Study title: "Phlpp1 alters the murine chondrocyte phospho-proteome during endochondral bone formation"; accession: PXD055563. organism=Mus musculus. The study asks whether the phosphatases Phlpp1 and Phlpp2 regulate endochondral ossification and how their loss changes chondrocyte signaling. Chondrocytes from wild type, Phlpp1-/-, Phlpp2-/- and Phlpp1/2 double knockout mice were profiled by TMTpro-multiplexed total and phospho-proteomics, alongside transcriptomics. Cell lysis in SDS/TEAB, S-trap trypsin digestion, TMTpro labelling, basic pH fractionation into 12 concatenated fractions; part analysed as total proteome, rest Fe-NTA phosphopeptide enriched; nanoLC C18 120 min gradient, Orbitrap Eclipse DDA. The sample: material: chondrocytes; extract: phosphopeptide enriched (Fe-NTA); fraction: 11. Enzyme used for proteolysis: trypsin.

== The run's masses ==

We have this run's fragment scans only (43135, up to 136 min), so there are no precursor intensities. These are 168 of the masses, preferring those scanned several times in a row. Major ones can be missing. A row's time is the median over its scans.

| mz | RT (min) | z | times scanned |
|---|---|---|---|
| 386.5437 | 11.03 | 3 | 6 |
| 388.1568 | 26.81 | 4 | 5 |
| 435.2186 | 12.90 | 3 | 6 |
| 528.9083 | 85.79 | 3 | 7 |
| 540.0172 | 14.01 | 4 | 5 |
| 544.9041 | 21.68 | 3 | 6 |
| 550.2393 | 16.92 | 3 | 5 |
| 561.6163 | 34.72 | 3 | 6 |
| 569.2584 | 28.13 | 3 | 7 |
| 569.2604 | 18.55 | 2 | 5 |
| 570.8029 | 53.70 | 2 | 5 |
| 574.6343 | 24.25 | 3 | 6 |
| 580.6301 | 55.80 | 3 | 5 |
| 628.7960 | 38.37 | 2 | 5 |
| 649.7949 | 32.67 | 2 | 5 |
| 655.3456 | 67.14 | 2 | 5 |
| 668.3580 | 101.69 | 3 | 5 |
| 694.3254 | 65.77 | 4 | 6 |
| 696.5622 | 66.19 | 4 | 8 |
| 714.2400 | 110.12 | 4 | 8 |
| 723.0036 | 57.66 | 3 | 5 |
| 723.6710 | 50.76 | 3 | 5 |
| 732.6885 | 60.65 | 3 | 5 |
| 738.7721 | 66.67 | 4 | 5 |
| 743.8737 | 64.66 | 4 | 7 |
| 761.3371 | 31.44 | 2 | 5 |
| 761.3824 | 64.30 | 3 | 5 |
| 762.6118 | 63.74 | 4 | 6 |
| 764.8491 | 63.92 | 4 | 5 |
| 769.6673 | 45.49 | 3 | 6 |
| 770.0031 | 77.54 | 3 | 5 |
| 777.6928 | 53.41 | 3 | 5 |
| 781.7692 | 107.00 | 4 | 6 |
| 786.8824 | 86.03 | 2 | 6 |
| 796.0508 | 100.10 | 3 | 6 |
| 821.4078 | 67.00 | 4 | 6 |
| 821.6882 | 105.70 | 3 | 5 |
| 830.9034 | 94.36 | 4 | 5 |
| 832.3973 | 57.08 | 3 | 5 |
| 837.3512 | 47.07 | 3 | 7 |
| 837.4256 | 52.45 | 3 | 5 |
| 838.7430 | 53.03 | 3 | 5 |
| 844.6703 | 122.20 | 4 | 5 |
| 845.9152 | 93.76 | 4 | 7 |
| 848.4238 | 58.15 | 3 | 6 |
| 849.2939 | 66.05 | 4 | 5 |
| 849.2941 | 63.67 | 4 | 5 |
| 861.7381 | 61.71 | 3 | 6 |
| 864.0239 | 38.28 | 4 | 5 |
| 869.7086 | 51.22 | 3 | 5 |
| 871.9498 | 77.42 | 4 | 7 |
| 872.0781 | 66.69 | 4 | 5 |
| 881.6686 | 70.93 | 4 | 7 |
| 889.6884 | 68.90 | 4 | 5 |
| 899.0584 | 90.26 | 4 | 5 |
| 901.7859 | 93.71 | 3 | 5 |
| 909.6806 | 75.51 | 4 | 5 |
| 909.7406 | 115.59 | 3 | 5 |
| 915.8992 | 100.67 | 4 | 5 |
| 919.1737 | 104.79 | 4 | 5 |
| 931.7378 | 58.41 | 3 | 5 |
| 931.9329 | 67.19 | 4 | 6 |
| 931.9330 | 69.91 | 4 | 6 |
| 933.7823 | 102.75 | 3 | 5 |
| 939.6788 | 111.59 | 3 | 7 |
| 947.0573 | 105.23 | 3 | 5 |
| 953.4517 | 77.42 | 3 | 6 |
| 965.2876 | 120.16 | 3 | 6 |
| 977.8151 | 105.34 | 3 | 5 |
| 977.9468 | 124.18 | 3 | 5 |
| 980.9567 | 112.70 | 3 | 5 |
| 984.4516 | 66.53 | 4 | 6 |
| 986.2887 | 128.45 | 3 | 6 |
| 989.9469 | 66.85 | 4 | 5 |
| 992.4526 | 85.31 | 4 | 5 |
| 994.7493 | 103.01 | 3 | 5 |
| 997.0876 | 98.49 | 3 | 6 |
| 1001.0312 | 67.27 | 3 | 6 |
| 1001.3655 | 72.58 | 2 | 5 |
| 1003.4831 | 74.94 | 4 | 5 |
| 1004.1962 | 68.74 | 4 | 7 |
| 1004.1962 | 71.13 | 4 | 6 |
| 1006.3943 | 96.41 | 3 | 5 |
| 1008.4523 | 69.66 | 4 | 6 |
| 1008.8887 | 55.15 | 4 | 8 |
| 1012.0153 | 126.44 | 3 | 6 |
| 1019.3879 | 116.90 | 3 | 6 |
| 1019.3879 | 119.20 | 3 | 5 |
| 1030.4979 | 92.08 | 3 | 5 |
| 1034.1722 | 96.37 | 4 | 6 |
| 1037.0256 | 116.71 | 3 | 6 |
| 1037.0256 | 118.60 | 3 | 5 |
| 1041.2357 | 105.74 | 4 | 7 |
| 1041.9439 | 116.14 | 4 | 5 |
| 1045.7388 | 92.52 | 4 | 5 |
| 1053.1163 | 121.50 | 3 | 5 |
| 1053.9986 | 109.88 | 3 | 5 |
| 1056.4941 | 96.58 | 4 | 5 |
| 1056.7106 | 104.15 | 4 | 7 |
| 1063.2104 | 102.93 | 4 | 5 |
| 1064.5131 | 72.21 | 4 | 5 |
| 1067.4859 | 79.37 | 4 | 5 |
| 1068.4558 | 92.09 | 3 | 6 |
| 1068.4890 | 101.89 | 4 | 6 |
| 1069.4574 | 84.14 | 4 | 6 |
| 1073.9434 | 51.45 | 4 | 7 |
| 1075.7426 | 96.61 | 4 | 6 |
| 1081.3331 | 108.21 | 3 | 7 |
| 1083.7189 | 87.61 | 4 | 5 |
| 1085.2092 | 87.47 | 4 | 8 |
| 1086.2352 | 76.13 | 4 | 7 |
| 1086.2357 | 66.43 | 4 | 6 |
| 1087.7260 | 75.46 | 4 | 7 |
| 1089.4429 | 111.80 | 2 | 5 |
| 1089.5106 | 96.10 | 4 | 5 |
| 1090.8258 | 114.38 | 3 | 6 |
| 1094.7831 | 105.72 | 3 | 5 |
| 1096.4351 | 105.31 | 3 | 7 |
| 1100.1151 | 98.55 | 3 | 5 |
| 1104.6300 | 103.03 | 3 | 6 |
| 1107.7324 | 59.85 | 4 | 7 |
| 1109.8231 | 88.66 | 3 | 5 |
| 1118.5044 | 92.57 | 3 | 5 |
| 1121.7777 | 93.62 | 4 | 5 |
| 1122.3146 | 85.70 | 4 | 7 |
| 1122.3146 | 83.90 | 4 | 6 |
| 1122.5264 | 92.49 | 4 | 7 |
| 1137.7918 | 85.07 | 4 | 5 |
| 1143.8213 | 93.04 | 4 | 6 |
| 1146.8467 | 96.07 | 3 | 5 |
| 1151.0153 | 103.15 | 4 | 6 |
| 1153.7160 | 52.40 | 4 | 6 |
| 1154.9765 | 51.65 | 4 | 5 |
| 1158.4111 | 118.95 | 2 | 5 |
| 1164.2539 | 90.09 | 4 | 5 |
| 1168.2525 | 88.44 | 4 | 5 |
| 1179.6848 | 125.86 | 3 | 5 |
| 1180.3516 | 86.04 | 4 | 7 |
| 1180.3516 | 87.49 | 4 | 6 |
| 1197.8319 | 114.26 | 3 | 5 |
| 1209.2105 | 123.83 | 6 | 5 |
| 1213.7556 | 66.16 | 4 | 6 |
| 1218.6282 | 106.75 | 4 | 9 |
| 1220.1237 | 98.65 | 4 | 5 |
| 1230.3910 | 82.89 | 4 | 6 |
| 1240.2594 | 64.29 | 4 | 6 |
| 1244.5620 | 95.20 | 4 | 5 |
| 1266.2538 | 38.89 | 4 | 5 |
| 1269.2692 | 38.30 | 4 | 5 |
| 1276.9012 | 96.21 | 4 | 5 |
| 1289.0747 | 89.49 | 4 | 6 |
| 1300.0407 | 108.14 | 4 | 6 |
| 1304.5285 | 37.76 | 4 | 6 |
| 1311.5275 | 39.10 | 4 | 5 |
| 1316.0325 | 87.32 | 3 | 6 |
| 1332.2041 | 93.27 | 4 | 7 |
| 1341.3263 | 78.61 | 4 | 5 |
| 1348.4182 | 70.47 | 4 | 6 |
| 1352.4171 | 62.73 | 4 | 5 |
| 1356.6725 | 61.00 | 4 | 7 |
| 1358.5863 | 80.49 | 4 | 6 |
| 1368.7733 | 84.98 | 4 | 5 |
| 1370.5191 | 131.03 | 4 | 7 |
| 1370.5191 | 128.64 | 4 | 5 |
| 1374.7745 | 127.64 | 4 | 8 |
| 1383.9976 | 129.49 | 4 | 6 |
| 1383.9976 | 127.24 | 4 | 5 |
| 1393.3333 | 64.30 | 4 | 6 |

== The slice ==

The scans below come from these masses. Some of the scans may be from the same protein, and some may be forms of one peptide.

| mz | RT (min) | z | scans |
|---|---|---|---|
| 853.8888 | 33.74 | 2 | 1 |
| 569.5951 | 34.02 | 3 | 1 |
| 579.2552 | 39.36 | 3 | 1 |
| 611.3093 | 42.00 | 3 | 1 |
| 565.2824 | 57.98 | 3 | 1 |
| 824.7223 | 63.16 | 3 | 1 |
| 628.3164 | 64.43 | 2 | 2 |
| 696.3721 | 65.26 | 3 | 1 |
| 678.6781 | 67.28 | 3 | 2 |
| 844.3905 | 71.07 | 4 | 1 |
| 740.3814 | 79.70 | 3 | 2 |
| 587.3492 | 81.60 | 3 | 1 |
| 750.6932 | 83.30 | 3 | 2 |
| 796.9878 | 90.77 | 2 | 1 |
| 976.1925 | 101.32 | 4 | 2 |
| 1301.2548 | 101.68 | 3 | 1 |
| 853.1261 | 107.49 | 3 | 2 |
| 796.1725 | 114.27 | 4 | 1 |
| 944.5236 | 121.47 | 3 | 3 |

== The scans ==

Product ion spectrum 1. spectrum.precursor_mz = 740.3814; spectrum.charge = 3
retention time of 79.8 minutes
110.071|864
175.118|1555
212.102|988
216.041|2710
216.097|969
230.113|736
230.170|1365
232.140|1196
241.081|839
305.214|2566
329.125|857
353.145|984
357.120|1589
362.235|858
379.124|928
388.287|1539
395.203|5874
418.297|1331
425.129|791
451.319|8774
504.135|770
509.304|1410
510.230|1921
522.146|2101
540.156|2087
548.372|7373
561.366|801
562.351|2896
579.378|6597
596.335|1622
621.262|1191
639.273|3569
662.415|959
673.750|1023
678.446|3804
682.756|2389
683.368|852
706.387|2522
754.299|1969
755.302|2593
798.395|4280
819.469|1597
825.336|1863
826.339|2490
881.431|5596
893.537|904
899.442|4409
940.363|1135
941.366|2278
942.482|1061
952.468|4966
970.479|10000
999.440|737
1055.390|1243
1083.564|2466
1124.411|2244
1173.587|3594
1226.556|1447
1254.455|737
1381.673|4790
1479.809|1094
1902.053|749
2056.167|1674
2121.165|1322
Likeliest peptide: [TMTpro]-GFSSDTALY[Phospho]SQVQK[TMTpro] (tentative); or [TMTpro]-GFSSDTALYS[Phospho]QVQK[TMTpro] (doubtful)
These differ only in where the modification sits.
Protein: Docking protein 1 (Dok1, P97465)
Peaks accounted for (top candidate): y1+ +K[TMTpro] (451.319), y2+ +Q (579.378), y3+ +V (678.446), y5+ +SQ (893.537), b1+ +[TMTpro]-G (362.235), b2+ +F (509.304), b3+ +S (596.335), b4+ +S (683.368), b5+ +D (798.395), b6+ +T (899.442), b7+ +A (970.479), b8+ +L (1083.564), y2-H2O+ (561.366), y2-NH3+ (562.351), b6-H2O+ (881.431), b7-H2O+ (952.468), a7+ (942.482), internal SQ (216.097), internal LY[Phospho]-CO (329.125), internal LY[Phospho] (357.120), Imm-Y(ph) (216.041), cleaved tag (305.214)

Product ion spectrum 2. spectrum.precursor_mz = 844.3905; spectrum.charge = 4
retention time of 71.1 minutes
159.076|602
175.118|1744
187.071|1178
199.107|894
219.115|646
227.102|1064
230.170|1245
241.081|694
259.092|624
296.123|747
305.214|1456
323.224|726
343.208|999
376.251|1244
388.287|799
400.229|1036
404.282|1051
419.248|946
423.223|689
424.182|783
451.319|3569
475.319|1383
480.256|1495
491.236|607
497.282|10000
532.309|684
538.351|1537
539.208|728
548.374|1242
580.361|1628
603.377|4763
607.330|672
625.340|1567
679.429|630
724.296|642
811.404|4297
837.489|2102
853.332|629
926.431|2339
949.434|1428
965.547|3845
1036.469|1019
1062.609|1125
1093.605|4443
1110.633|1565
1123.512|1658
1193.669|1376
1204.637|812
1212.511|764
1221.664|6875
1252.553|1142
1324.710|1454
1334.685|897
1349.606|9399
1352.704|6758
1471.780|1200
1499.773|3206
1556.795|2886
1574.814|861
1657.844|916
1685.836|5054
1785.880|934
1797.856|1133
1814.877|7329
Likeliest peptide: [TMTpro]-AVQPHQQQMFGEELPES[Phospho]QDGEQPGPAR (confident)
Protein: RNA polymerase II subunit A C-terminal domain phosphatase (Ctdp1, Q7TSG2)
Peaks accounted for: y1+ +R (175.118), y3+ +PA (343.208), y4+ +G (400.229), y5+ +P (497.282), y6+ +Q (625.340), y8+ +GE (811.404), y9+ +D (926.431), y13++ (724.296), b1+ +[TMTpro]-A (376.251), b2+ +V (475.319), b3+ +Q (603.377), b5+ +PH (837.489), b5++ (419.248), b6+ +Q (965.547), b7+ +Q (1093.605), b8+ +Q (1221.664), b9+ +M (1352.704), b10+ +F (1499.773), b11+ +G (1556.795), b12+ +E (1685.836), b13+ +E (1814.877), y5-NH3+ (480.256), y10-H2O+ (1036.469), y11-H3PO4+ (1123.512), y12-H3PO4+ (1252.553), y13-H3PO4+ (1349.606), b8-NH3+ (1204.637), b9-H2O+ (1334.685), b13-NH3+ (1797.856), a8+ (1193.669), a9+ (1324.710), a10+ (1471.780), a12+ (1657.844), internal GE-CO (159.076), internal GE (187.071), internal PE-CO (199.107), internal PE (227.102), internal EE-H2O (241.081), internal EE (259.092), internal QPHQ (491.236), cleaved tag (305.214)

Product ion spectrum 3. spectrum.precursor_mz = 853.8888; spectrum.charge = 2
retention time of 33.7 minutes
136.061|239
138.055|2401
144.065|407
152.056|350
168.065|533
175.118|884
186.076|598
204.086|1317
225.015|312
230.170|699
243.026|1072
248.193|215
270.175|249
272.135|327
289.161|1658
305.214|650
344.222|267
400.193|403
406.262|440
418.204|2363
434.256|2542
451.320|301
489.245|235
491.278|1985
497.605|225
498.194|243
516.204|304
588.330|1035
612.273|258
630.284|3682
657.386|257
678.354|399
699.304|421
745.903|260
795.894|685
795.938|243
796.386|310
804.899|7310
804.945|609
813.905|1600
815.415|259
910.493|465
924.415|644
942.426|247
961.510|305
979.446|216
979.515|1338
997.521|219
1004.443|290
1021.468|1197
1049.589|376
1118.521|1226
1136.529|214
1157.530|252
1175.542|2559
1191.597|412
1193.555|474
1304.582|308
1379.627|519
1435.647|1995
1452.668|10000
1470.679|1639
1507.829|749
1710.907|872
Likeliest peptide: [TMTpro]-EGPPPQS[Phospho]PDENR (confident)
Protein: E3 ubiquitin-protein ligase RLIM (Rlim, Q9WTV7)
Peaks accounted for: y1+ +R (175.118), y2+ +N (289.161), y3+ +E (418.204), y5+ +PD (630.284), b1+ +[TMTpro]-E (434.256), b2+ +G (491.278), b3+ +P (588.330), b6+ +PPQ (910.493), y2-NH3+ (272.135), y3-H2O+ (400.193), y4-NH3+ (516.204), y5-H2O+ (612.273), y6-H3PO4+ (699.304), y8-H3PO4+ (924.415), y9-H3PO4+ (1021.468), y10-H3PO4+ (1118.521), y11-H3PO4+ (1175.542), b7-H3PO4+ (979.515), b9-H3PO4+ (1191.597), a1+ (406.262), precursor-H3PO4++ (804.899), cleaved tag (305.214)

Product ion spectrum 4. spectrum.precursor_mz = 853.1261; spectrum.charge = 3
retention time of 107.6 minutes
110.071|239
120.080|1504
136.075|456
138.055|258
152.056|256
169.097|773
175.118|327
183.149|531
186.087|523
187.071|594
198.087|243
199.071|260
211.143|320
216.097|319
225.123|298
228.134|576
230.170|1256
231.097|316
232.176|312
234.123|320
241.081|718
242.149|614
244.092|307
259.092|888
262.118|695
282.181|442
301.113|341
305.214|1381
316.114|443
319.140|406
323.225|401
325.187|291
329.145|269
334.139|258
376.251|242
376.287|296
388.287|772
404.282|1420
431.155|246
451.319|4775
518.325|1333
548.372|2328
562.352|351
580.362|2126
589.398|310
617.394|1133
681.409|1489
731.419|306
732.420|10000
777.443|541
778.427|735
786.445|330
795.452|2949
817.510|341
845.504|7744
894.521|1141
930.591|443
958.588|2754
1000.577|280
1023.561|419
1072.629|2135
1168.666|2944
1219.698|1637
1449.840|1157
Likeliest peptide: [TMTpro]-VNVDIINFGEEEVNTEK[TMTpro] (confident)
Protein: 26S proteasome non-ATPase regulatory subunit 4 (Psmd4, O35226)
Peaks accounted for: y1+ +K[TMTpro] (451.319), y2+ +E (580.362), y3+ +T (681.409), y4+ +N (795.452), y5+ +V (894.521), y6+ +E (1023.561), b1+ +[TMTpro]-V (404.282), b2+ +N (518.325), b3+ +V (617.394), b4+ +D (732.420), b5+ +I (845.504), b6+ +I (958.588), b7+ +N (1072.629), b8+ +F (1219.698), y2-H2O+ (562.352), y4-H2O+ (777.443), y4-NH3+ (778.427), a1+ (376.287), a3+ (589.398), a5+ (817.510), a6+ (930.591), internal GE (187.071), internal NT-H2O (198.087), internal NT (216.097), internal IN (228.134), internal TE (231.097), internal NF-CO (234.123), internal EE-H2O (241.081), internal EE (259.092), internal NF (262.118), internal GEE (316.114), internal NFG (319.140), internal NVD (329.145), internal FGE (334.139), Imm-F (120.080), cleaved tag (305.214)

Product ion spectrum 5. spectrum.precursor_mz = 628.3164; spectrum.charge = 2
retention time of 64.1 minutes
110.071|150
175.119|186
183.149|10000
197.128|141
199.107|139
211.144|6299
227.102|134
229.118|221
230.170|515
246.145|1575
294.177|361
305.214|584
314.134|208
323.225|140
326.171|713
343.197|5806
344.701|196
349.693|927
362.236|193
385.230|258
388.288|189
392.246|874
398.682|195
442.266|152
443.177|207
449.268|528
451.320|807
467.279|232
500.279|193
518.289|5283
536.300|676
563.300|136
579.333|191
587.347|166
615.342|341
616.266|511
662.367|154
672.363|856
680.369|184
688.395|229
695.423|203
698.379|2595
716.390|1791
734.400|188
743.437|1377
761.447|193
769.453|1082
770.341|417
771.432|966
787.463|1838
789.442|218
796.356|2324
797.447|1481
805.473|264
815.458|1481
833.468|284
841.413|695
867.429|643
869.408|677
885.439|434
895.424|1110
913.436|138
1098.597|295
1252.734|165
Likeliest peptide: [TMTpro]-SGS[Phospho]PTVPIN (confident)
Protein: Isoform 2 of Calcium/calmodulin-dependent protein kinase type II subunit delta (Camk2d, Q6PHZ2-2) (or a close relative)
Peaks accounted for: y2+ +IN (246.145), y3+ +P (343.197), y4+ +V (442.266), b1+ +[TMTpro]-S (392.246), b2+ +G (449.268), b3+ +S[Phospho] (616.266), b6+ +PTV (913.436), y2-NH3+ (229.118), y3-NH3+ (326.171), b3-H3PO4+ (518.289), b4-H3PO4+ (615.342), b5-H3PO4+ (716.390), b5-H2O+ (796.356), b6-H3PO4+ (815.458), b6-H2O+ (895.424), a6+ (885.439), precursor-H3PO4++ (579.333), cleaved tag (305.214)

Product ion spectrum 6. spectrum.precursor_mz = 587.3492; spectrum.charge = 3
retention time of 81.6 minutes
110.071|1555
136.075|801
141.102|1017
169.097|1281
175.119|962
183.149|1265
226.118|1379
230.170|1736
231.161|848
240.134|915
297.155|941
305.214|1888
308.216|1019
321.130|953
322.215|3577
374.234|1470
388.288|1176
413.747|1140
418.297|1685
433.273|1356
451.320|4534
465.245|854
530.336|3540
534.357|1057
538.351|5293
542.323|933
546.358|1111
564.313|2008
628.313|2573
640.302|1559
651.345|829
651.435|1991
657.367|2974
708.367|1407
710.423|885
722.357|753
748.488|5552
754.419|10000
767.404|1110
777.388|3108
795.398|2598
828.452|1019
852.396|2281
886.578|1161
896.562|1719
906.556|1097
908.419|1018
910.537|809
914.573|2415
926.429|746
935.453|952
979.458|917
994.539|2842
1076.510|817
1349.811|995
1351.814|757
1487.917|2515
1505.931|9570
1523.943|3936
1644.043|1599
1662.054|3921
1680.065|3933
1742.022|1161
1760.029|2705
Likeliest peptide: [TMTpro]-RS[Phospho]ILGTPLSK[TMTpro] (confident)
Protein: Myotubularin-related protein 10 (Mtmr10, Q7TPM9)
Peaks accounted for: y1+ +K[TMTpro] (451.320), y2+ +S (538.351), y3+ +L (651.435), y4+ +P (748.488), y6+ +GT (906.556), b1++ +[TMTpro]-R (231.161), b2+ +S[Phospho] (628.313), b2-H3PO4+ (530.336), b3-H3PO4++ (322.215), b6-H3PO4+ (914.573), b6-H2O+ (994.539), precursor+ (1760.029), cleaved tag (305.214)

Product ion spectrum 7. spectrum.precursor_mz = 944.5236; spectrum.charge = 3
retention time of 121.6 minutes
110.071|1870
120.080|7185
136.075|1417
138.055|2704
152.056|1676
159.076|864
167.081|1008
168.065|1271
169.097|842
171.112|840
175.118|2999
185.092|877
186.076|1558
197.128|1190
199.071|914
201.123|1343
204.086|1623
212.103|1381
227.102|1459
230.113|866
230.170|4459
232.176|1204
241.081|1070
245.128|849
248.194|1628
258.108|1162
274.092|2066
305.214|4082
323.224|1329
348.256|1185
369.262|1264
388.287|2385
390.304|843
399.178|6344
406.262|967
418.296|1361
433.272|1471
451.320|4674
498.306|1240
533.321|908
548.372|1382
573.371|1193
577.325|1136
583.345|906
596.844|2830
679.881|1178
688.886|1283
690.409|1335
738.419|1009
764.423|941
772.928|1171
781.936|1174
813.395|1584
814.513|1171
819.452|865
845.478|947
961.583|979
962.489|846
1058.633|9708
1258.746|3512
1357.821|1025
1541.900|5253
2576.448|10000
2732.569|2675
Likeliest peptide: [TMTpro]-QK[TMTpro]S[Phospho]EEPSVSLPFLQTALLR (confident)
Protein: Centrosomal protein of 170 kDa (Cep170, Q6A065)
Peaks accounted for: y1+ +R (175.118), y5+ (573.371), y7+ +LQ (814.513), y8+ +F (961.583), y9+ +P (1058.633), y11+ +SL (1258.746), y12+ +V (1357.821), y14+ +PS (1541.900), b1+ +[TMTpro]-Q (433.272), b5-H3PO4++ (596.844), b7-H3PO4++ (688.886), b8-H3PO4++ (738.419), b9-H3PO4++ (781.936), Imm-F (120.080), cleaved tag (305.214)

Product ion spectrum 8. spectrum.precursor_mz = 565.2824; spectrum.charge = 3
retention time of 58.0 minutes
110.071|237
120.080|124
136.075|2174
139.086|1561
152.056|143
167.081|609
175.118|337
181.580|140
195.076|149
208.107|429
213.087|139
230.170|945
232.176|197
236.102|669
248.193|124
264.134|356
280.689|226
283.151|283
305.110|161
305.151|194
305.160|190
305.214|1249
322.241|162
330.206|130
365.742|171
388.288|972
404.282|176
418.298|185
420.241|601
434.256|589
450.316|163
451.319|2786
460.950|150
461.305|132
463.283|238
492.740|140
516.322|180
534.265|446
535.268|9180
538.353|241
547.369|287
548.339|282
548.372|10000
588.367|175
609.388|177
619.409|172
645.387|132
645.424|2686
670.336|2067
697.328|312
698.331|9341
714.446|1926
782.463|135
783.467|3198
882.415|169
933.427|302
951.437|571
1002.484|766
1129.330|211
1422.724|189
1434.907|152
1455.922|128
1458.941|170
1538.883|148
Likeliest peptide: [TMTpro]-DDYPSS[Phospho]PPK[TMTpro] (confident)
Protein: SUMO-conjugating enzyme UBC9 (Ube2i, P63280)
Peaks accounted for: y1+ +K[TMTpro] (451.319), y2+ +P (548.372), y3+ +P (645.424), b1+ +[TMTpro]-D (420.241), b2+ +D (535.268), b3+ +Y (698.331), b5+ +PS (882.415), y4-H3PO4+ (714.446), b6-H3PO4+ (951.437), a3+ (670.336), Imm-Y (136.075), cleaved tag (305.214)

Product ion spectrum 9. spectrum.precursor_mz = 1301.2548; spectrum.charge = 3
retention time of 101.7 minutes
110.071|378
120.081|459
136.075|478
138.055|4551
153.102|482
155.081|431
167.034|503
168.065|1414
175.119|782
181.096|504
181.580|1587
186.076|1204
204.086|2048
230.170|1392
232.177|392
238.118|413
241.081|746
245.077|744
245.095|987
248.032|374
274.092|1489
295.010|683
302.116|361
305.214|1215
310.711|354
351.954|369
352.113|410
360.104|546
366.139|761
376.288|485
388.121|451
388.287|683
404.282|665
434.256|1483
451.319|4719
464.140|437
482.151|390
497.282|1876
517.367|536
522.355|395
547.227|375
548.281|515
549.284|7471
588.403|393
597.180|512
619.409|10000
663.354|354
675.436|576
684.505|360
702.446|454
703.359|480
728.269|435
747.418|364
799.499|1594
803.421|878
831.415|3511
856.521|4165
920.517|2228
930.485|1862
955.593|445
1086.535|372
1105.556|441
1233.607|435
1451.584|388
Likeliest peptide: [TMTpro]-EDPGQVS[Phospho]SFFNSEEAESGEDEDIVGPM[Oxidation]PAK[TMTpro] (doubtful); or [TMTpro]-EDPGQVSS[Phospho]FFNSEEAESGEDEDIVGPM[Oxidation]PAK[TMTpro] (doubtful); or [TMTpro]-EDPGQVSSFFNSEEAES[Phospho]GEDEDIVGPM[Oxidation]PAK[TMTpro] (doubtful); or [TMTpro]-EDPGQVSSFFNS[Phospho]EEAESGEDEDIVGPM[Oxidation]PAK[TMTpro] (doubtful)
These differ only in where the modification sits.
Protein: GPALPP motifs-containing protein 1 (Gpalpp1, Q69ZC8)
Peaks accounted for (top candidate): y1+ +K[TMTpro] (451.319), y2+ +A (522.355), y3+ +P (619.409), y6+ +GPM[Oxidation] (920.517), b1+ +[TMTpro]-E (434.256), b2+ +D (549.284), b4+ +PG (703.359), b5+ +Q (831.415), b6+ +V (930.485), y4-CH4SO+ (702.446), y5-CH4SO+ (799.499), y6-CH4SO+ (856.521), y7-CH4SO+ (955.593), b8-H3PO4+ (1086.535), b9-H3PO4+ (1233.607), a5+ (803.421), internal PG (155.081), internal ED (245.077), internal PM[Oxidation] (245.095), internal GPM[Oxidation] (302.116), internal DED (360.104), Imm-F (120.081), cleaved tag (305.214)

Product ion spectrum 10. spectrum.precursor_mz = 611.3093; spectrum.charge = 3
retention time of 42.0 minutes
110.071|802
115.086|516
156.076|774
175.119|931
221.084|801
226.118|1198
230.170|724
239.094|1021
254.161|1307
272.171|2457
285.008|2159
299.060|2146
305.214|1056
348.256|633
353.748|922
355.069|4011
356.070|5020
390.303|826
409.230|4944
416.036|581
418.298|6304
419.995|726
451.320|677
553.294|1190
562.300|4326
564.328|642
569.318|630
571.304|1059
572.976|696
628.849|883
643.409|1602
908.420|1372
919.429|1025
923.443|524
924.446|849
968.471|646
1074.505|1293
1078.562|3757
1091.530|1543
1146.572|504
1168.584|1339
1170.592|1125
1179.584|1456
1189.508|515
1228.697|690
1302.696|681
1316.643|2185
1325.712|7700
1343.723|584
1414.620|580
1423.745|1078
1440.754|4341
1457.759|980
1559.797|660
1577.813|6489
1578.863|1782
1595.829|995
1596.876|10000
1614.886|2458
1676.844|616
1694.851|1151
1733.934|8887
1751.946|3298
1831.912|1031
Likeliest peptide: [TMTpro]-LPQPSSGRES[Phospho]PRH (confident)
Protein: NADH dehydrogenase [ubiquinone] flavoprotein 3, mitochondrial (Ndufv3, Q8BK30)
Peaks accounted for: y1+ +H (156.076), y3+ +PR (409.230), y10+ (1189.508), y12+ +PQ (1414.620), b1+ +[TMTpro]-L (418.298), b3+ +PQ (643.409), b8++ (564.328), b9++ +E (628.849), b12+ +S[Phospho]PR (1676.844), y10-H3PO4+ (1091.530), y12-H3PO4+ (1316.643), b10-H3PO4+ (1325.712), b12-H3PO4+ (1578.863), a1+ (390.303), precursor+ (1831.912), Imm-H (110.071), cleaved tag (305.214)

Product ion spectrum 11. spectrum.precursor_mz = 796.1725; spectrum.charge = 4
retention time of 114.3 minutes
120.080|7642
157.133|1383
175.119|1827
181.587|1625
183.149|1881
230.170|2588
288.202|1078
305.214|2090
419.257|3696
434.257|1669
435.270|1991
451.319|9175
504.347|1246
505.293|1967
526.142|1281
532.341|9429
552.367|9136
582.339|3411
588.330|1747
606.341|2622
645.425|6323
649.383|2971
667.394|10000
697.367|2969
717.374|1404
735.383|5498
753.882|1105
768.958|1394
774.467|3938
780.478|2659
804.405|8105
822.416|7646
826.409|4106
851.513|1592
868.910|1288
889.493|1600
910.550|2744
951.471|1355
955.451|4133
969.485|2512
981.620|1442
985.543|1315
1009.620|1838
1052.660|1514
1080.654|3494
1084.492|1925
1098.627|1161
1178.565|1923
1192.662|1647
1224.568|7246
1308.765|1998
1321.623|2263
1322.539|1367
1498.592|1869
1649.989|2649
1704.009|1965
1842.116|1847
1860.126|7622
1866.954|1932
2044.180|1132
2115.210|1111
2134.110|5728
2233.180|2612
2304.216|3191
Likeliest peptide: [TMTpro]-EATESFAS[Phospho]DPILYRPVAVALDTK[TMTpro] (confident)
Protein: Pyruvate kinase PKM (Pkm, P52480)
Peaks accounted for: y1+ +K[TMTpro] (451.319), y2+ +T (552.367), y3+ +D (667.394), y4+ +L (780.478), y5+ +A (851.513), y11++ (768.958), y12+ +L (1649.989), y14+ +PI (1860.126), b1+ +[TMTpro]-E (434.257), b2+ +A (505.293), b3+ +T (606.341), b4+ +E (735.383), b5+ +S (822.416), b6+ +F (969.485), b9+ +AS[Phospho]D (1322.539), y3-H2O+ (649.383), y14-H2O+ (1842.116), y16-H3PO4+ (2044.180), y17-H3PO4+ (2115.210), b3-H2O+ (588.330), b4-H2O+ (717.374), b5-H2O+ (804.405), b6-H2O+ (951.471), b9-H3PO4+ (1224.568), b10-H3PO4+ (1321.623), b14-H3PO4+ (1866.954), b17-H3PO4+ (2134.110), b18-H3PO4+ (2233.180), b19-H3PO4+ (2304.216), Imm-F (120.080), cleaved tag (305.214)

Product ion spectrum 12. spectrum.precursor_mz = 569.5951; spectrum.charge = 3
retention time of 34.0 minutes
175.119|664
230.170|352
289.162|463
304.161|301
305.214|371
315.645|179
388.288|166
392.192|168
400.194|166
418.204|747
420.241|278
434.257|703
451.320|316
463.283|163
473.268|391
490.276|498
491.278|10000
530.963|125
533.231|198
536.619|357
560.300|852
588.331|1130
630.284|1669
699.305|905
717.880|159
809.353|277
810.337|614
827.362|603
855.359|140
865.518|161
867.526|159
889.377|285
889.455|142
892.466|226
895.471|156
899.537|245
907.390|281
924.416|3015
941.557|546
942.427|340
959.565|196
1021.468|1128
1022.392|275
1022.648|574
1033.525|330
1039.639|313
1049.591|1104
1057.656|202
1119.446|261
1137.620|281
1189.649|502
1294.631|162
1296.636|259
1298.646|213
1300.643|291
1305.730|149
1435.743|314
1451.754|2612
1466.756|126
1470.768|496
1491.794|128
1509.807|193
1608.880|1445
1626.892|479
The same neutral mass as scan 3, at another charge and at about the same time. Shared peaks include scan 3's b1+, b2+, b3+, y1+, y2+, y3+ and y5+.
Likeliest peptide: [TMTpro]-EGPPPQS[Phospho]PDENR (confident)
Protein: E3 ubiquitin-protein ligase RLIM (Rlim, Q9WTV7)
Peaks accounted for: y1+ +R (175.119), y2+ +N (289.162), y3+ +E (418.204), y4+ +D (533.231), y5+ +P (630.284), y5++ (315.645), y8+ +PQS[Phospho] (1022.392), y9+ +P (1119.446), b1+ +[TMTpro]-E (434.257), b2+ +G (491.278), b3+ +P (588.331), y3-H2O+ (400.194), y6-H3PO4+ (699.305), y7-H3PO4+ (827.362), y8-H3PO4+ (924.416), y9-H3PO4+ (1021.468), b2-H2O+ (473.268), a2+ (463.283), cleaved tag (305.214)

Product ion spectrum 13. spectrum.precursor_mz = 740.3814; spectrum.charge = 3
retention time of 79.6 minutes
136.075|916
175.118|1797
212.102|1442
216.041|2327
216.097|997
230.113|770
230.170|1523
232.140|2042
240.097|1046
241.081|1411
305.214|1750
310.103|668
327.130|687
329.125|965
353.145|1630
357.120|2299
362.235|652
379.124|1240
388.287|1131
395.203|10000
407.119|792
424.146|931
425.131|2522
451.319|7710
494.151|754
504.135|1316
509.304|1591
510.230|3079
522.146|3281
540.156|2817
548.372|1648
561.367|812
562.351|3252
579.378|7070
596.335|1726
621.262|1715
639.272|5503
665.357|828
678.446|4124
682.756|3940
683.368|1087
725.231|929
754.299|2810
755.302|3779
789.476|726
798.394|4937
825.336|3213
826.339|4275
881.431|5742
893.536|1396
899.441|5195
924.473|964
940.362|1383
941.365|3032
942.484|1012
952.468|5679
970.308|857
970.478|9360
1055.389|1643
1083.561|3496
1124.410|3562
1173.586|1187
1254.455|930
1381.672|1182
Likeliest peptide: [TMTpro]-GFSSDTALY[Phospho]SQVQK[TMTpro] (leaning); or [TMTpro]-GFSSDTALYS[Phospho]QVQK[TMTpro] (doubtful)
These differ only in where the modification sits.
Protein: Docking protein 1 (Dok1, P97465)
Peaks accounted for (top candidate): y1+ +K[TMTpro] (451.319), y2+ +Q (579.378), y3+ +V (678.446), y5+ +SQ (893.536), b1+ +[TMTpro]-G (362.235), b2+ +F (509.304), b3+ +S (596.335), b4+ +S (683.368), b5+ +D (798.394), b6+ +T (899.441), b7+ +A (970.478), b8+ +L (1083.561), y2-H2O+ (561.367), y2-NH3+ (562.351), y4-NH3+ (789.476), b4-H2O+ (665.357), b6-H2O+ (881.431), b7-H2O+ (952.468), a7+ (942.484), internal SQ (216.097), internal LY[Phospho]-CO (329.125), internal LY[Phospho] (357.120), Imm-Y (136.075), Imm-Y(ph) (216.041), cleaved tag (305.214)

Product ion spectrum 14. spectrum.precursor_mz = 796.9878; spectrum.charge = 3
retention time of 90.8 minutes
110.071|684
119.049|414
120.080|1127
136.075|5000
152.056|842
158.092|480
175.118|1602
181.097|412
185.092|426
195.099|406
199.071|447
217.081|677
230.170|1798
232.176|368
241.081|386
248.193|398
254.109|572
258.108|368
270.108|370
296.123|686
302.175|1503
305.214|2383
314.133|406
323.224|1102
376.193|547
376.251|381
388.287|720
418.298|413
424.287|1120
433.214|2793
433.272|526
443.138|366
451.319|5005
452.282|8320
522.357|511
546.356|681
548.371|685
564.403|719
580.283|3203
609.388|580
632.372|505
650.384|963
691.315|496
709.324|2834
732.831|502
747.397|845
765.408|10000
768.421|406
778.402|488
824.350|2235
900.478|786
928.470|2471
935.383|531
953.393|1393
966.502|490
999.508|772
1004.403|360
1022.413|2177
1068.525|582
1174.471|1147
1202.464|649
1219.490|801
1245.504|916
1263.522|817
Likeliest peptide: [TMTpro]-FPTDYAS[Phospho]TS[Phospho]EDEFGSNR via the M+2 peak (leaning); or [TMTpro]-FPTDYAST[Phospho]S[Phospho]EDEFGSNR via the M+2 peak (doubtful)
These differ only in where the modification sits.
Protein: Centrosomal protein of 170 kDa (Cep170, Q6A065)
Peaks accounted for (top candidate): y1+ +R (175.118), y3+ +SN (376.193), y4+ +G (433.214), y5+ +F (580.283), y6+ +E (709.324), y7+ +D (824.350), y8+ +E (953.393), b1+ +[TMTpro]-F (452.282), b3+ +PT (650.384), b4+ +D (765.408), b5+ +Y (928.470), b6+ +A (999.508), y1-NH3+ (158.092), y6-H2O+ (691.315), y8-H2O+ (935.383), y9-H3PO4+ (1022.413), b3-H2O+ (632.372), b4-H2O+ (747.397), b7-H3PO4+ (1068.525), a1+ (424.287), a5+ (900.478), internal TD-H2O (199.071), internal TD (217.081), internal PTD-H2O (296.123), internal PTD (314.133), Imm-F (120.080), Imm-Y (136.075), cleaved tag (305.214)

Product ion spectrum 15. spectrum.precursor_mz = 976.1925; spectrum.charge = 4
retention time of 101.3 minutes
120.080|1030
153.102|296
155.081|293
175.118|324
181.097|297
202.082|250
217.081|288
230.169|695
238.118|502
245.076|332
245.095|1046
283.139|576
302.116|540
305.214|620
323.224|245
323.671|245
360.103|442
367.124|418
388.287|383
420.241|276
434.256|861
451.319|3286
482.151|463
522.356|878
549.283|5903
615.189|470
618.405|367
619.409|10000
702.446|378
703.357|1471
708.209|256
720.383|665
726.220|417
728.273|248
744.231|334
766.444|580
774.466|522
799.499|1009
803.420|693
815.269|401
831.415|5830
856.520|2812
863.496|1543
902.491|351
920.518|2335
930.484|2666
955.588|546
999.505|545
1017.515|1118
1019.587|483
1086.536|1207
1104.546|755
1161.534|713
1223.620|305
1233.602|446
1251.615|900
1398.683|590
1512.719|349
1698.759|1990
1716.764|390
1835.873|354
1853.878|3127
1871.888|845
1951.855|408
Likeliest peptide: [TMTpro]-EDPGQVSSFFNS[Phospho]EEAESGEDEDIVGPM[Oxidation]PAK[TMTpro] (tentative); or [TMTpro]-EDPGQVSSFFNSEEAES[Phospho]GEDEDIVGPM[Oxidation]PAK[TMTpro] (tentative)
These differ only in where the modification sits.
Protein: GPALPP motifs-containing protein 1 (Gpalpp1, Q69ZC8)
Peaks accounted for (top candidate): y1+ +K[TMTpro] (451.319), y2+ +A (522.356), y3+ +P (619.409), y4+ +M[Oxidation] (766.444), y5+ +P (863.496), y6+ +G (920.518), y7+ +V (1019.587), b1+ +[TMTpro]-E (434.256), b2+ +D (549.283), b4+ +PG (703.357), b5+ +Q (831.415), b6+ +V (930.484), b7+ +S (1017.515), b8+ +S (1104.546), b9+ +F (1251.615), b10+ +F (1398.683), b11+ +N (1512.719), y4-CH4SO+ (702.446), y5-CH4SO+ (799.499), y6-CH4SO+ (856.520), y7-CH4SO+ (955.588), b7-H2O+ (999.505), b8-H2O+ (1086.536), b9-H2O+ (1233.602), a5+ (803.420), a6+ (902.491), a9+ (1223.620), internal PG (155.081), internal ES (217.081), internal ED (245.076), internal PM[Oxidation] (245.095), internal PGQ (283.139), internal GPM[Oxidation] (302.116), internal DED (360.103), Imm-F (120.080), cleaved tag (305.214)

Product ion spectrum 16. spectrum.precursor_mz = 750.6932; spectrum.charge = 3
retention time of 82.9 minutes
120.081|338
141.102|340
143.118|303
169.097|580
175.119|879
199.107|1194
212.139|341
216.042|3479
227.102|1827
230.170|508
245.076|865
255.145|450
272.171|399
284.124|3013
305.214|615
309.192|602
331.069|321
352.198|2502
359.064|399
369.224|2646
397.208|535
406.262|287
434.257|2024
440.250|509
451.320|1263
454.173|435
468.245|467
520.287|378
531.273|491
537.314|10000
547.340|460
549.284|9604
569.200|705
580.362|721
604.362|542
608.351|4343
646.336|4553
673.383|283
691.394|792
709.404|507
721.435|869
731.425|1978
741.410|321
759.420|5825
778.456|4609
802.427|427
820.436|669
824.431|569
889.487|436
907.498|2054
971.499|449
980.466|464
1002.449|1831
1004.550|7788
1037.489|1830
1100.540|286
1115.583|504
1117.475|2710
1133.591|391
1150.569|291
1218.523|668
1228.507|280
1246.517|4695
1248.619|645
Likeliest peptide: [TMTpro]-EDPIY[Phospho]DEPEGLAPAPPR (confident)
Protein: Docking protein 1 (Dok1, P97465)
Peaks accounted for: y1+ +R (175.119), y2+ +P (272.171), y3+ +P (369.224), y5+ +PA (537.314), y6+ +A (608.351), y7+ +L (721.435), y8+ +G (778.456), y9+ +E (907.498), y10+ +P (1004.550), y11+ +E (1133.591), y12+ +D (1248.619), b1+ +[TMTpro]-E (434.257), b2+ +D (549.284), b3+ +P (646.336), b4+ +I (759.420), b5+ +Y[Phospho] (1002.449), b6+ +D (1117.475), b7+ +E (1246.517), y2-NH3+ (255.145), y3-NH3+ (352.198), y5-NH3+ (520.287), y9-H2O+ (889.487), y11-H2O+ (1115.583), b2-H2O+ (531.273), b4-H2O+ (741.410), b7-H2O+ (1228.507), a1+ (406.262), a4+ (731.425), a7+ (1218.523), internal AP-CO (141.102), internal AP (169.097), internal EP-CO (199.107), internal EP (227.102), internal DE (245.076), internal PEG (284.124), internal Y[Phospho]D-CO (331.069), internal Y[Phospho]D (359.064), internal PEGL (397.208), internal PIY[Phospho] (454.173), internal PEGLA (468.245), internal DPIY[Phospho] (569.200), Imm-Y(ph) (216.042), cleaved tag (305.214)
Further peaks fit a co-eluting peptide: [TMTpro]-ELGSEC[Carbamidomethyl]GIEFDEEK[TMTpro], 3+, precursor 750.71. Ions: y1+ (451.320), b2+ (547.340), y2+ (580.362), b3+ (604.362), b4+ (691.394), y3+ (709.404), b5+ (820.436), y4+ (824.431), y5+ (971.499), b6+ (980.466), b7+ (1037.489), y6+ (1100.540), b8+ (1150.569)

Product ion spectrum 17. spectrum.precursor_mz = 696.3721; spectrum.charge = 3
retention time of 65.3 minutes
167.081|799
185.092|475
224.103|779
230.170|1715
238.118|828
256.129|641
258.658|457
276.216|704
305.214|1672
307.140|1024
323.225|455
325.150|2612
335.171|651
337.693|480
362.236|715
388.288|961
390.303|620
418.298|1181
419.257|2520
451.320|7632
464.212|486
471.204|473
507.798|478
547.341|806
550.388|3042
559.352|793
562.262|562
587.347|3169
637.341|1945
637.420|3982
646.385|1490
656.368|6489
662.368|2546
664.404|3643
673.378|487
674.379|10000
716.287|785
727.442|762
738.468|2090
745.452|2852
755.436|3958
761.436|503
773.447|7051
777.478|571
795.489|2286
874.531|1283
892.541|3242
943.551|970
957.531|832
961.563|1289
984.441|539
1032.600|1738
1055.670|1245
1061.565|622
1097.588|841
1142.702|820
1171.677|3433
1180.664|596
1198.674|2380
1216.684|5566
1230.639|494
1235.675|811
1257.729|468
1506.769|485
Likeliest peptide: [TMTpro]-GGPASVPSAS[Phospho]PGTSVK[TMTpro] (confident)
Protein: Cytoplasmic dynein 1 light intermediate chain 2 (Dync1li2, Q6PDL0)
Peaks accounted for: y1+ +K[TMTpro] (451.320), y2+ +V (550.388), y3+ +S (637.420), y4+ +T (738.468), y5+ +G (795.489), y6+ +P (892.541), b1+ +[TMTpro]-G (362.236), b2+ +G (419.257), b4+ +PA (587.347), b5+ +S (674.379), b6+ +V (773.447), b8+ +PS (957.531), y5-H2O+ (777.478), y6-H2O+ (874.531), y7-H3PO4+ (961.563), y8-H3PO4+ (1032.600), y10-H3PO4+ (1216.684), b5-H2O+ (656.368), b6-H2O+ (755.436), b10-H3PO4+ (1097.588), a4+ (559.352), a5+ (646.385), a6+ (745.452), internal PS-H2O (167.081), internal PS (185.092), internal PAS-H2O (238.118), internal PAS (256.129), cleaved tag (305.214)

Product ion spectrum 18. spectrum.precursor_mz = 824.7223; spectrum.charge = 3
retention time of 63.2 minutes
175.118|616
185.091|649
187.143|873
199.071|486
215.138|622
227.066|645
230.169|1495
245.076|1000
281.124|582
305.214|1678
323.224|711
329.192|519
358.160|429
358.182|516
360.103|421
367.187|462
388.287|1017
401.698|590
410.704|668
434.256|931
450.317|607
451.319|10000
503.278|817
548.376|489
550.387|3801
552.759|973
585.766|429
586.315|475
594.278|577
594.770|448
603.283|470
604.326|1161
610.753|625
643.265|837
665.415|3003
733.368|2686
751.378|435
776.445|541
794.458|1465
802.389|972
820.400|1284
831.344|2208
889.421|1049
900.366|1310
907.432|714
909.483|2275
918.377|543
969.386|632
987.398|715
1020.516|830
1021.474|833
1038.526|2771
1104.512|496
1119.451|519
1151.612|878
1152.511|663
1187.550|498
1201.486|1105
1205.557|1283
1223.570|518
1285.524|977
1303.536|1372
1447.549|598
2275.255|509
Likeliest peptide: [TMTpro]-ES[Phospho]TESSNTTIEDEDVK[TMTpro] (fairly confident); or [TMTpro]-EST[Phospho]ESSNTTIEDEDVK[TMTpro] (doubtful)
These differ only in where the modification sits.
Protein: Isoform 2 of Calcium/calmodulin-dependent protein kinase type II subunit delta (Camk2d, Q6PHZ2-2) (or a close relative)
Peaks accounted for (top candidate): y1+ +K[TMTpro] (451.319), y2+ +V (550.387), y3+ +D (665.415), y4+ +E (794.458), y5+ +D (909.483), y6+ +E (1038.526), y7+ +I (1151.612), b1+ +[TMTpro]-E (434.256), b4+ +S[Phospho]TE (831.344), b5+ +S (918.377), b7+ +SN (1119.451), y4-H2O+ (776.445), y6-H2O+ (1020.516), b2-H3PO4+ (503.278), b3-H3PO4+ (604.326), b4-H3PO4+ (733.368), b5-H3PO4+ (820.400), b5-H2O+ (900.366), b6-H3PO4+ (907.432), b6-H2O+ (987.398), b7-H3PO4+ (1021.474), b9-H3PO4+ (1223.570), b9-H2O+ (1303.536), internal TI-CO (187.143), internal TI (215.138), internal ED-H2O (227.066), internal ED (245.076), internal IED (358.160), internal DED (360.103), cleaved tag (305.214)

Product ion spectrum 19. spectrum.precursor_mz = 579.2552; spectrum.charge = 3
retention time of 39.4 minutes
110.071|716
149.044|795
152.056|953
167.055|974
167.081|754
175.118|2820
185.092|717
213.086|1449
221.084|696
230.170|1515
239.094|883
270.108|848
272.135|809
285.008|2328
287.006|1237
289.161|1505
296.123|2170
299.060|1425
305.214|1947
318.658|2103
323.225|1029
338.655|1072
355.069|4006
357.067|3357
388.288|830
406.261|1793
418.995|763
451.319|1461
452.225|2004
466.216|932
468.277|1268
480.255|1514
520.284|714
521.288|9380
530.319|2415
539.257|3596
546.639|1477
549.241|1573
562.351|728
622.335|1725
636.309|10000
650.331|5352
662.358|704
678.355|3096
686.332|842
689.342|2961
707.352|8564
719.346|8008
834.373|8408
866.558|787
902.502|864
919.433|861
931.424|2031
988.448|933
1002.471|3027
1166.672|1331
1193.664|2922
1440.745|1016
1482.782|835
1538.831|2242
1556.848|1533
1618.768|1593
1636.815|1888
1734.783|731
Likeliest peptide: [TMTpro]-TDEGPDT[Phospho]PSYNR (confident)
Protein: Centrosomal protein of 170 kDa (Cep170, Q6A065)
Peaks accounted for: y1+ +R (175.118), y2+ +N (289.161), y3+ +Y (452.225), y4+ +S (539.257), y5+ +P (636.309), y5++ (318.658), b1+ +[TMTpro]-T (406.261), b2+ +D (521.288), b3+ +E (650.331), b4+ +G (707.352), b6+ +PD (919.433), y2-NH3+ (272.135), y6-H3PO4+ (719.346), y7-H3PO4+ (834.373), y8-H3PO4+ (931.424), y8-H3PO4++ (466.216), y9-H3PO4+ (988.448), b4-H2O+ (689.342), b7-H3PO4+ (1002.471), a3+ (622.335), internal PS-H2O (167.081), internal PS (185.092), internal PD (213.086), internal GPD (270.108), cleaved tag (305.214)

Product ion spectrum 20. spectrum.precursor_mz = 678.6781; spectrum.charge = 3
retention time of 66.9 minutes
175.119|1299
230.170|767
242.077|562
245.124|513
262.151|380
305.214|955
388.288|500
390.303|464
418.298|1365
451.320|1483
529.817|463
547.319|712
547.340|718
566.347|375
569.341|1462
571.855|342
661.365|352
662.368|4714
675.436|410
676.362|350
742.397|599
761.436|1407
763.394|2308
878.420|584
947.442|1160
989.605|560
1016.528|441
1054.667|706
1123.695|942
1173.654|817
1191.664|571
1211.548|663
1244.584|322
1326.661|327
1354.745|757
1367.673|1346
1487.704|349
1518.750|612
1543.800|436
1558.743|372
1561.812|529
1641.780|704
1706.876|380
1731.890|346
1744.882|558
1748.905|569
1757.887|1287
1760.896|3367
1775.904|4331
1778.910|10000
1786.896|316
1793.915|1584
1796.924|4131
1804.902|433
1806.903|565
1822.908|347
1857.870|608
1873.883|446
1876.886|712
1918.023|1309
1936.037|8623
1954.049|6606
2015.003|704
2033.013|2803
Likeliest peptide: [TMTpro]-LGSLSARS[Phospho]DSEATISR (fairly confident)
Protein: Centrosomal protein of 170 kDa (Cep170, Q6A065)
Peaks accounted for: y1+ +R (175.119), y2+ +S (262.151), y5+ +ATI (547.319), y6+ +E (676.362), y7+ +S (763.394), y8+ +D (878.420), b1+ +[TMTpro]-L (418.298), b4+ +GSL (675.436), b7+ +SAR (989.605), b11+ (1487.704), b12+ +A (1558.743), y2-NH3+ (245.124), y9-H3PO4+ (947.442), y15-H3PO4+ (1518.750), b8-H3PO4++ (529.817), b9-H3PO4+ (1173.654), b13-H3PO4+ (1561.812), b13-H2O+ (1641.780), a1+ (390.303), cleaved tag (305.214)

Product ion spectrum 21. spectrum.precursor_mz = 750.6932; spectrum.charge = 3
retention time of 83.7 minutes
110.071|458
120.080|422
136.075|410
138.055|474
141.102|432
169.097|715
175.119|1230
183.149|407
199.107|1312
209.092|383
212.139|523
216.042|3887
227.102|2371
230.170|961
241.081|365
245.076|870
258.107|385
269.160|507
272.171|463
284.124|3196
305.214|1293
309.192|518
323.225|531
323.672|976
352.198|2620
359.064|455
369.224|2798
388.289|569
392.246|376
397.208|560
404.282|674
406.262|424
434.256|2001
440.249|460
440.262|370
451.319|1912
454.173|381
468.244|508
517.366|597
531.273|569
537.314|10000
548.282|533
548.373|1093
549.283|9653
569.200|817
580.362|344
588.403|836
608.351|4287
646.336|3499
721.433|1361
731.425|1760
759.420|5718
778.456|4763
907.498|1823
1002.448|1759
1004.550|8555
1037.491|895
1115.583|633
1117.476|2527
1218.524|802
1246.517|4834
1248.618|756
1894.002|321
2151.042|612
Same precursor as scan 16. Shared peaks include that scan's y3+, y5+, y6+, y7+, y8+, y9+, y10+ and y12+.
Likeliest peptide: [TMTpro]-EDPIY[Phospho]DEPEGLAPAPPR (confident)
Protein: Docking protein 1 (Dok1, P97465)
Peaks accounted for: y1+ +R (175.119), y2+ +P (272.171), y3+ +P (369.224), y4+ +A (440.262), y5+ +P (537.314), y5++ (269.160), y6+ +A (608.351), y7+ +L (721.433), y8+ +G (778.456), y9+ +E (907.498), y10+ +P (1004.550), y12+ +DE (1248.618), b1+ +[TMTpro]-E (434.256), b2+ +D (549.283), b3+ +P (646.336), b4+ +I (759.420), b5+ +Y[Phospho] (1002.448), b6+ +D (1117.476), b7+ +E (1246.517), y3-NH3+ (352.198), y11-H2O+ (1115.583), b2-H2O+ (531.273), a1+ (406.262), a4+ (731.425), a7+ (1218.524), internal AP-CO (141.102), internal AP (169.097), internal EP-CO (199.107), internal EP-H2O (209.092), internal EP (227.102), internal DE (245.076), internal PEG (284.124), internal Y[Phospho]D (359.064), internal PEGL (397.208), internal PIY[Phospho] (454.173), internal PEGLA (468.244), internal DPIY[Phospho] (569.200), Imm-Y (136.075), Imm-Y(ph) (216.042), cleaved tag (305.214)

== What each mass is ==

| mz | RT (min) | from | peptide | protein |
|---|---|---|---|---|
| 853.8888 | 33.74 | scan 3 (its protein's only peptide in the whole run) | [TMTpro]-EGPPPQS[Phospho]PDENR | Rlim (rests on one peptide) |
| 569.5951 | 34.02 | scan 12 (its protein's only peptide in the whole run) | [TMTpro]-EGPPPQS[Phospho]PDENR | Rlim (rests on one peptide) |
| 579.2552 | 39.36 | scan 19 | [TMTpro]-TDEGPDT[Phospho]PSYNR | Cep170 |
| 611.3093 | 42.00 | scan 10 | [TMTpro]-LPQPSSGRES[Phospho]PRH | Ndufv3 |
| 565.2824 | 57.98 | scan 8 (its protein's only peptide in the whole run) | [TMTpro]-DDYPSS[Phospho]PPK[TMTpro] | Ube2i (rests on one peptide) |
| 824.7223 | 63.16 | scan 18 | [TMTpro]-ES[Phospho]TESSNTTIEDEDVK[TMTpro] (site uncertain) | Camk2d (or a close relative) |
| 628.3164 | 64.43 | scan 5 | [TMTpro]-SGS[Phospho]PTVPIN | Camk2d (or a close relative) |
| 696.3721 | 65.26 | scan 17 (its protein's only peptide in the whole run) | [TMTpro]-GGPASVPSAS[Phospho]PGTSVK[TMTpro] | Dync1li2 (rests on one peptide) |
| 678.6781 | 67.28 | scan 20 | [TMTpro]-LGSLSARS[Phospho]DSEATISR | Cep170 |
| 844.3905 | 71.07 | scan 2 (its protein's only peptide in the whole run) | [TMTpro]-AVQPHQQQMFGEELPES[Phospho]QDGEQPGPAR | Ctdp1 (rests on one peptide) |
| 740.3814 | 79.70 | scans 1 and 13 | [TMTpro]-GFSSDTALY[Phospho]SQVQK[TMTpro] (site uncertain) | Dok1 |
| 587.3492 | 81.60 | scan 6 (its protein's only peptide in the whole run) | [TMTpro]-RS[Phospho]ILGTPLSK[TMTpro] | Mtmr10 (rests on one peptide) |
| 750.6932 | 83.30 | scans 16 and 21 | [TMTpro]-EDPIY[Phospho]DEPEGLAPAPPR | Dok1 |
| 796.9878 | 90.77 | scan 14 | [TMTpro]-FPTDYAS[Phospho]TS[Phospho]EDEFGSNR via the M+2 peak (site uncertain) | Cep170 |
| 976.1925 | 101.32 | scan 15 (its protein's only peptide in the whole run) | [TMTpro]-EDPGQVSSFFNS[Phospho]EEAESGEDEDIVGPM[Oxidation]PAK[TMTpro] (site uncertain) | Gpalpp1 (rests on one peptide) |
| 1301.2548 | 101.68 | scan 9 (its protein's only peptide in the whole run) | [TMTpro]-EDPGQVS[Phospho]SFFNSEEAESGEDEDIVGPM[Oxidation]PAK[TMTpro] (site uncertain) | Gpalpp1 (rests on one peptide) |
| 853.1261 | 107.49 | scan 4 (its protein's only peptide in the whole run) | [TMTpro]-VNVDIINFGEEEVNTEK[TMTpro] | Psmd4 (rests on one peptide) |
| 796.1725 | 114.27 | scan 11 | [TMTpro]-EATESFAS[Phospho]DPILYRPVAVALDTK[TMTpro] | Pkm |
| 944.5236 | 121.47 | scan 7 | [TMTpro]-QK[TMTpro]S[Phospho]EEPSVSLPFLQTALLR | Cep170 |

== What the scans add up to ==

- Scans 1, 13, 16 and 21: 2 peptides of Docking protein 1 (Dok1, P97465). These scans cover residues 357-373 and 442-455 of its 482 residues.
- Scans 5 and 18: 2 peptides of Isoform 2 of Calcium/calmodulin-dependent protein kinase type II subunit delta (Camk2d, Q6PHZ2-2). These scans cover residues 329-344 and 470-478 of its 478 residues. Each could also come from a close relative.
- Scans 7, 14, 19 and 20: 4 peptides of Centrosomal protein of 170 kDa (Cep170, Q6A065). These scans cover residues 441-459, 906-917, 1148-1163 and 1223-1239 of its 1588 residues.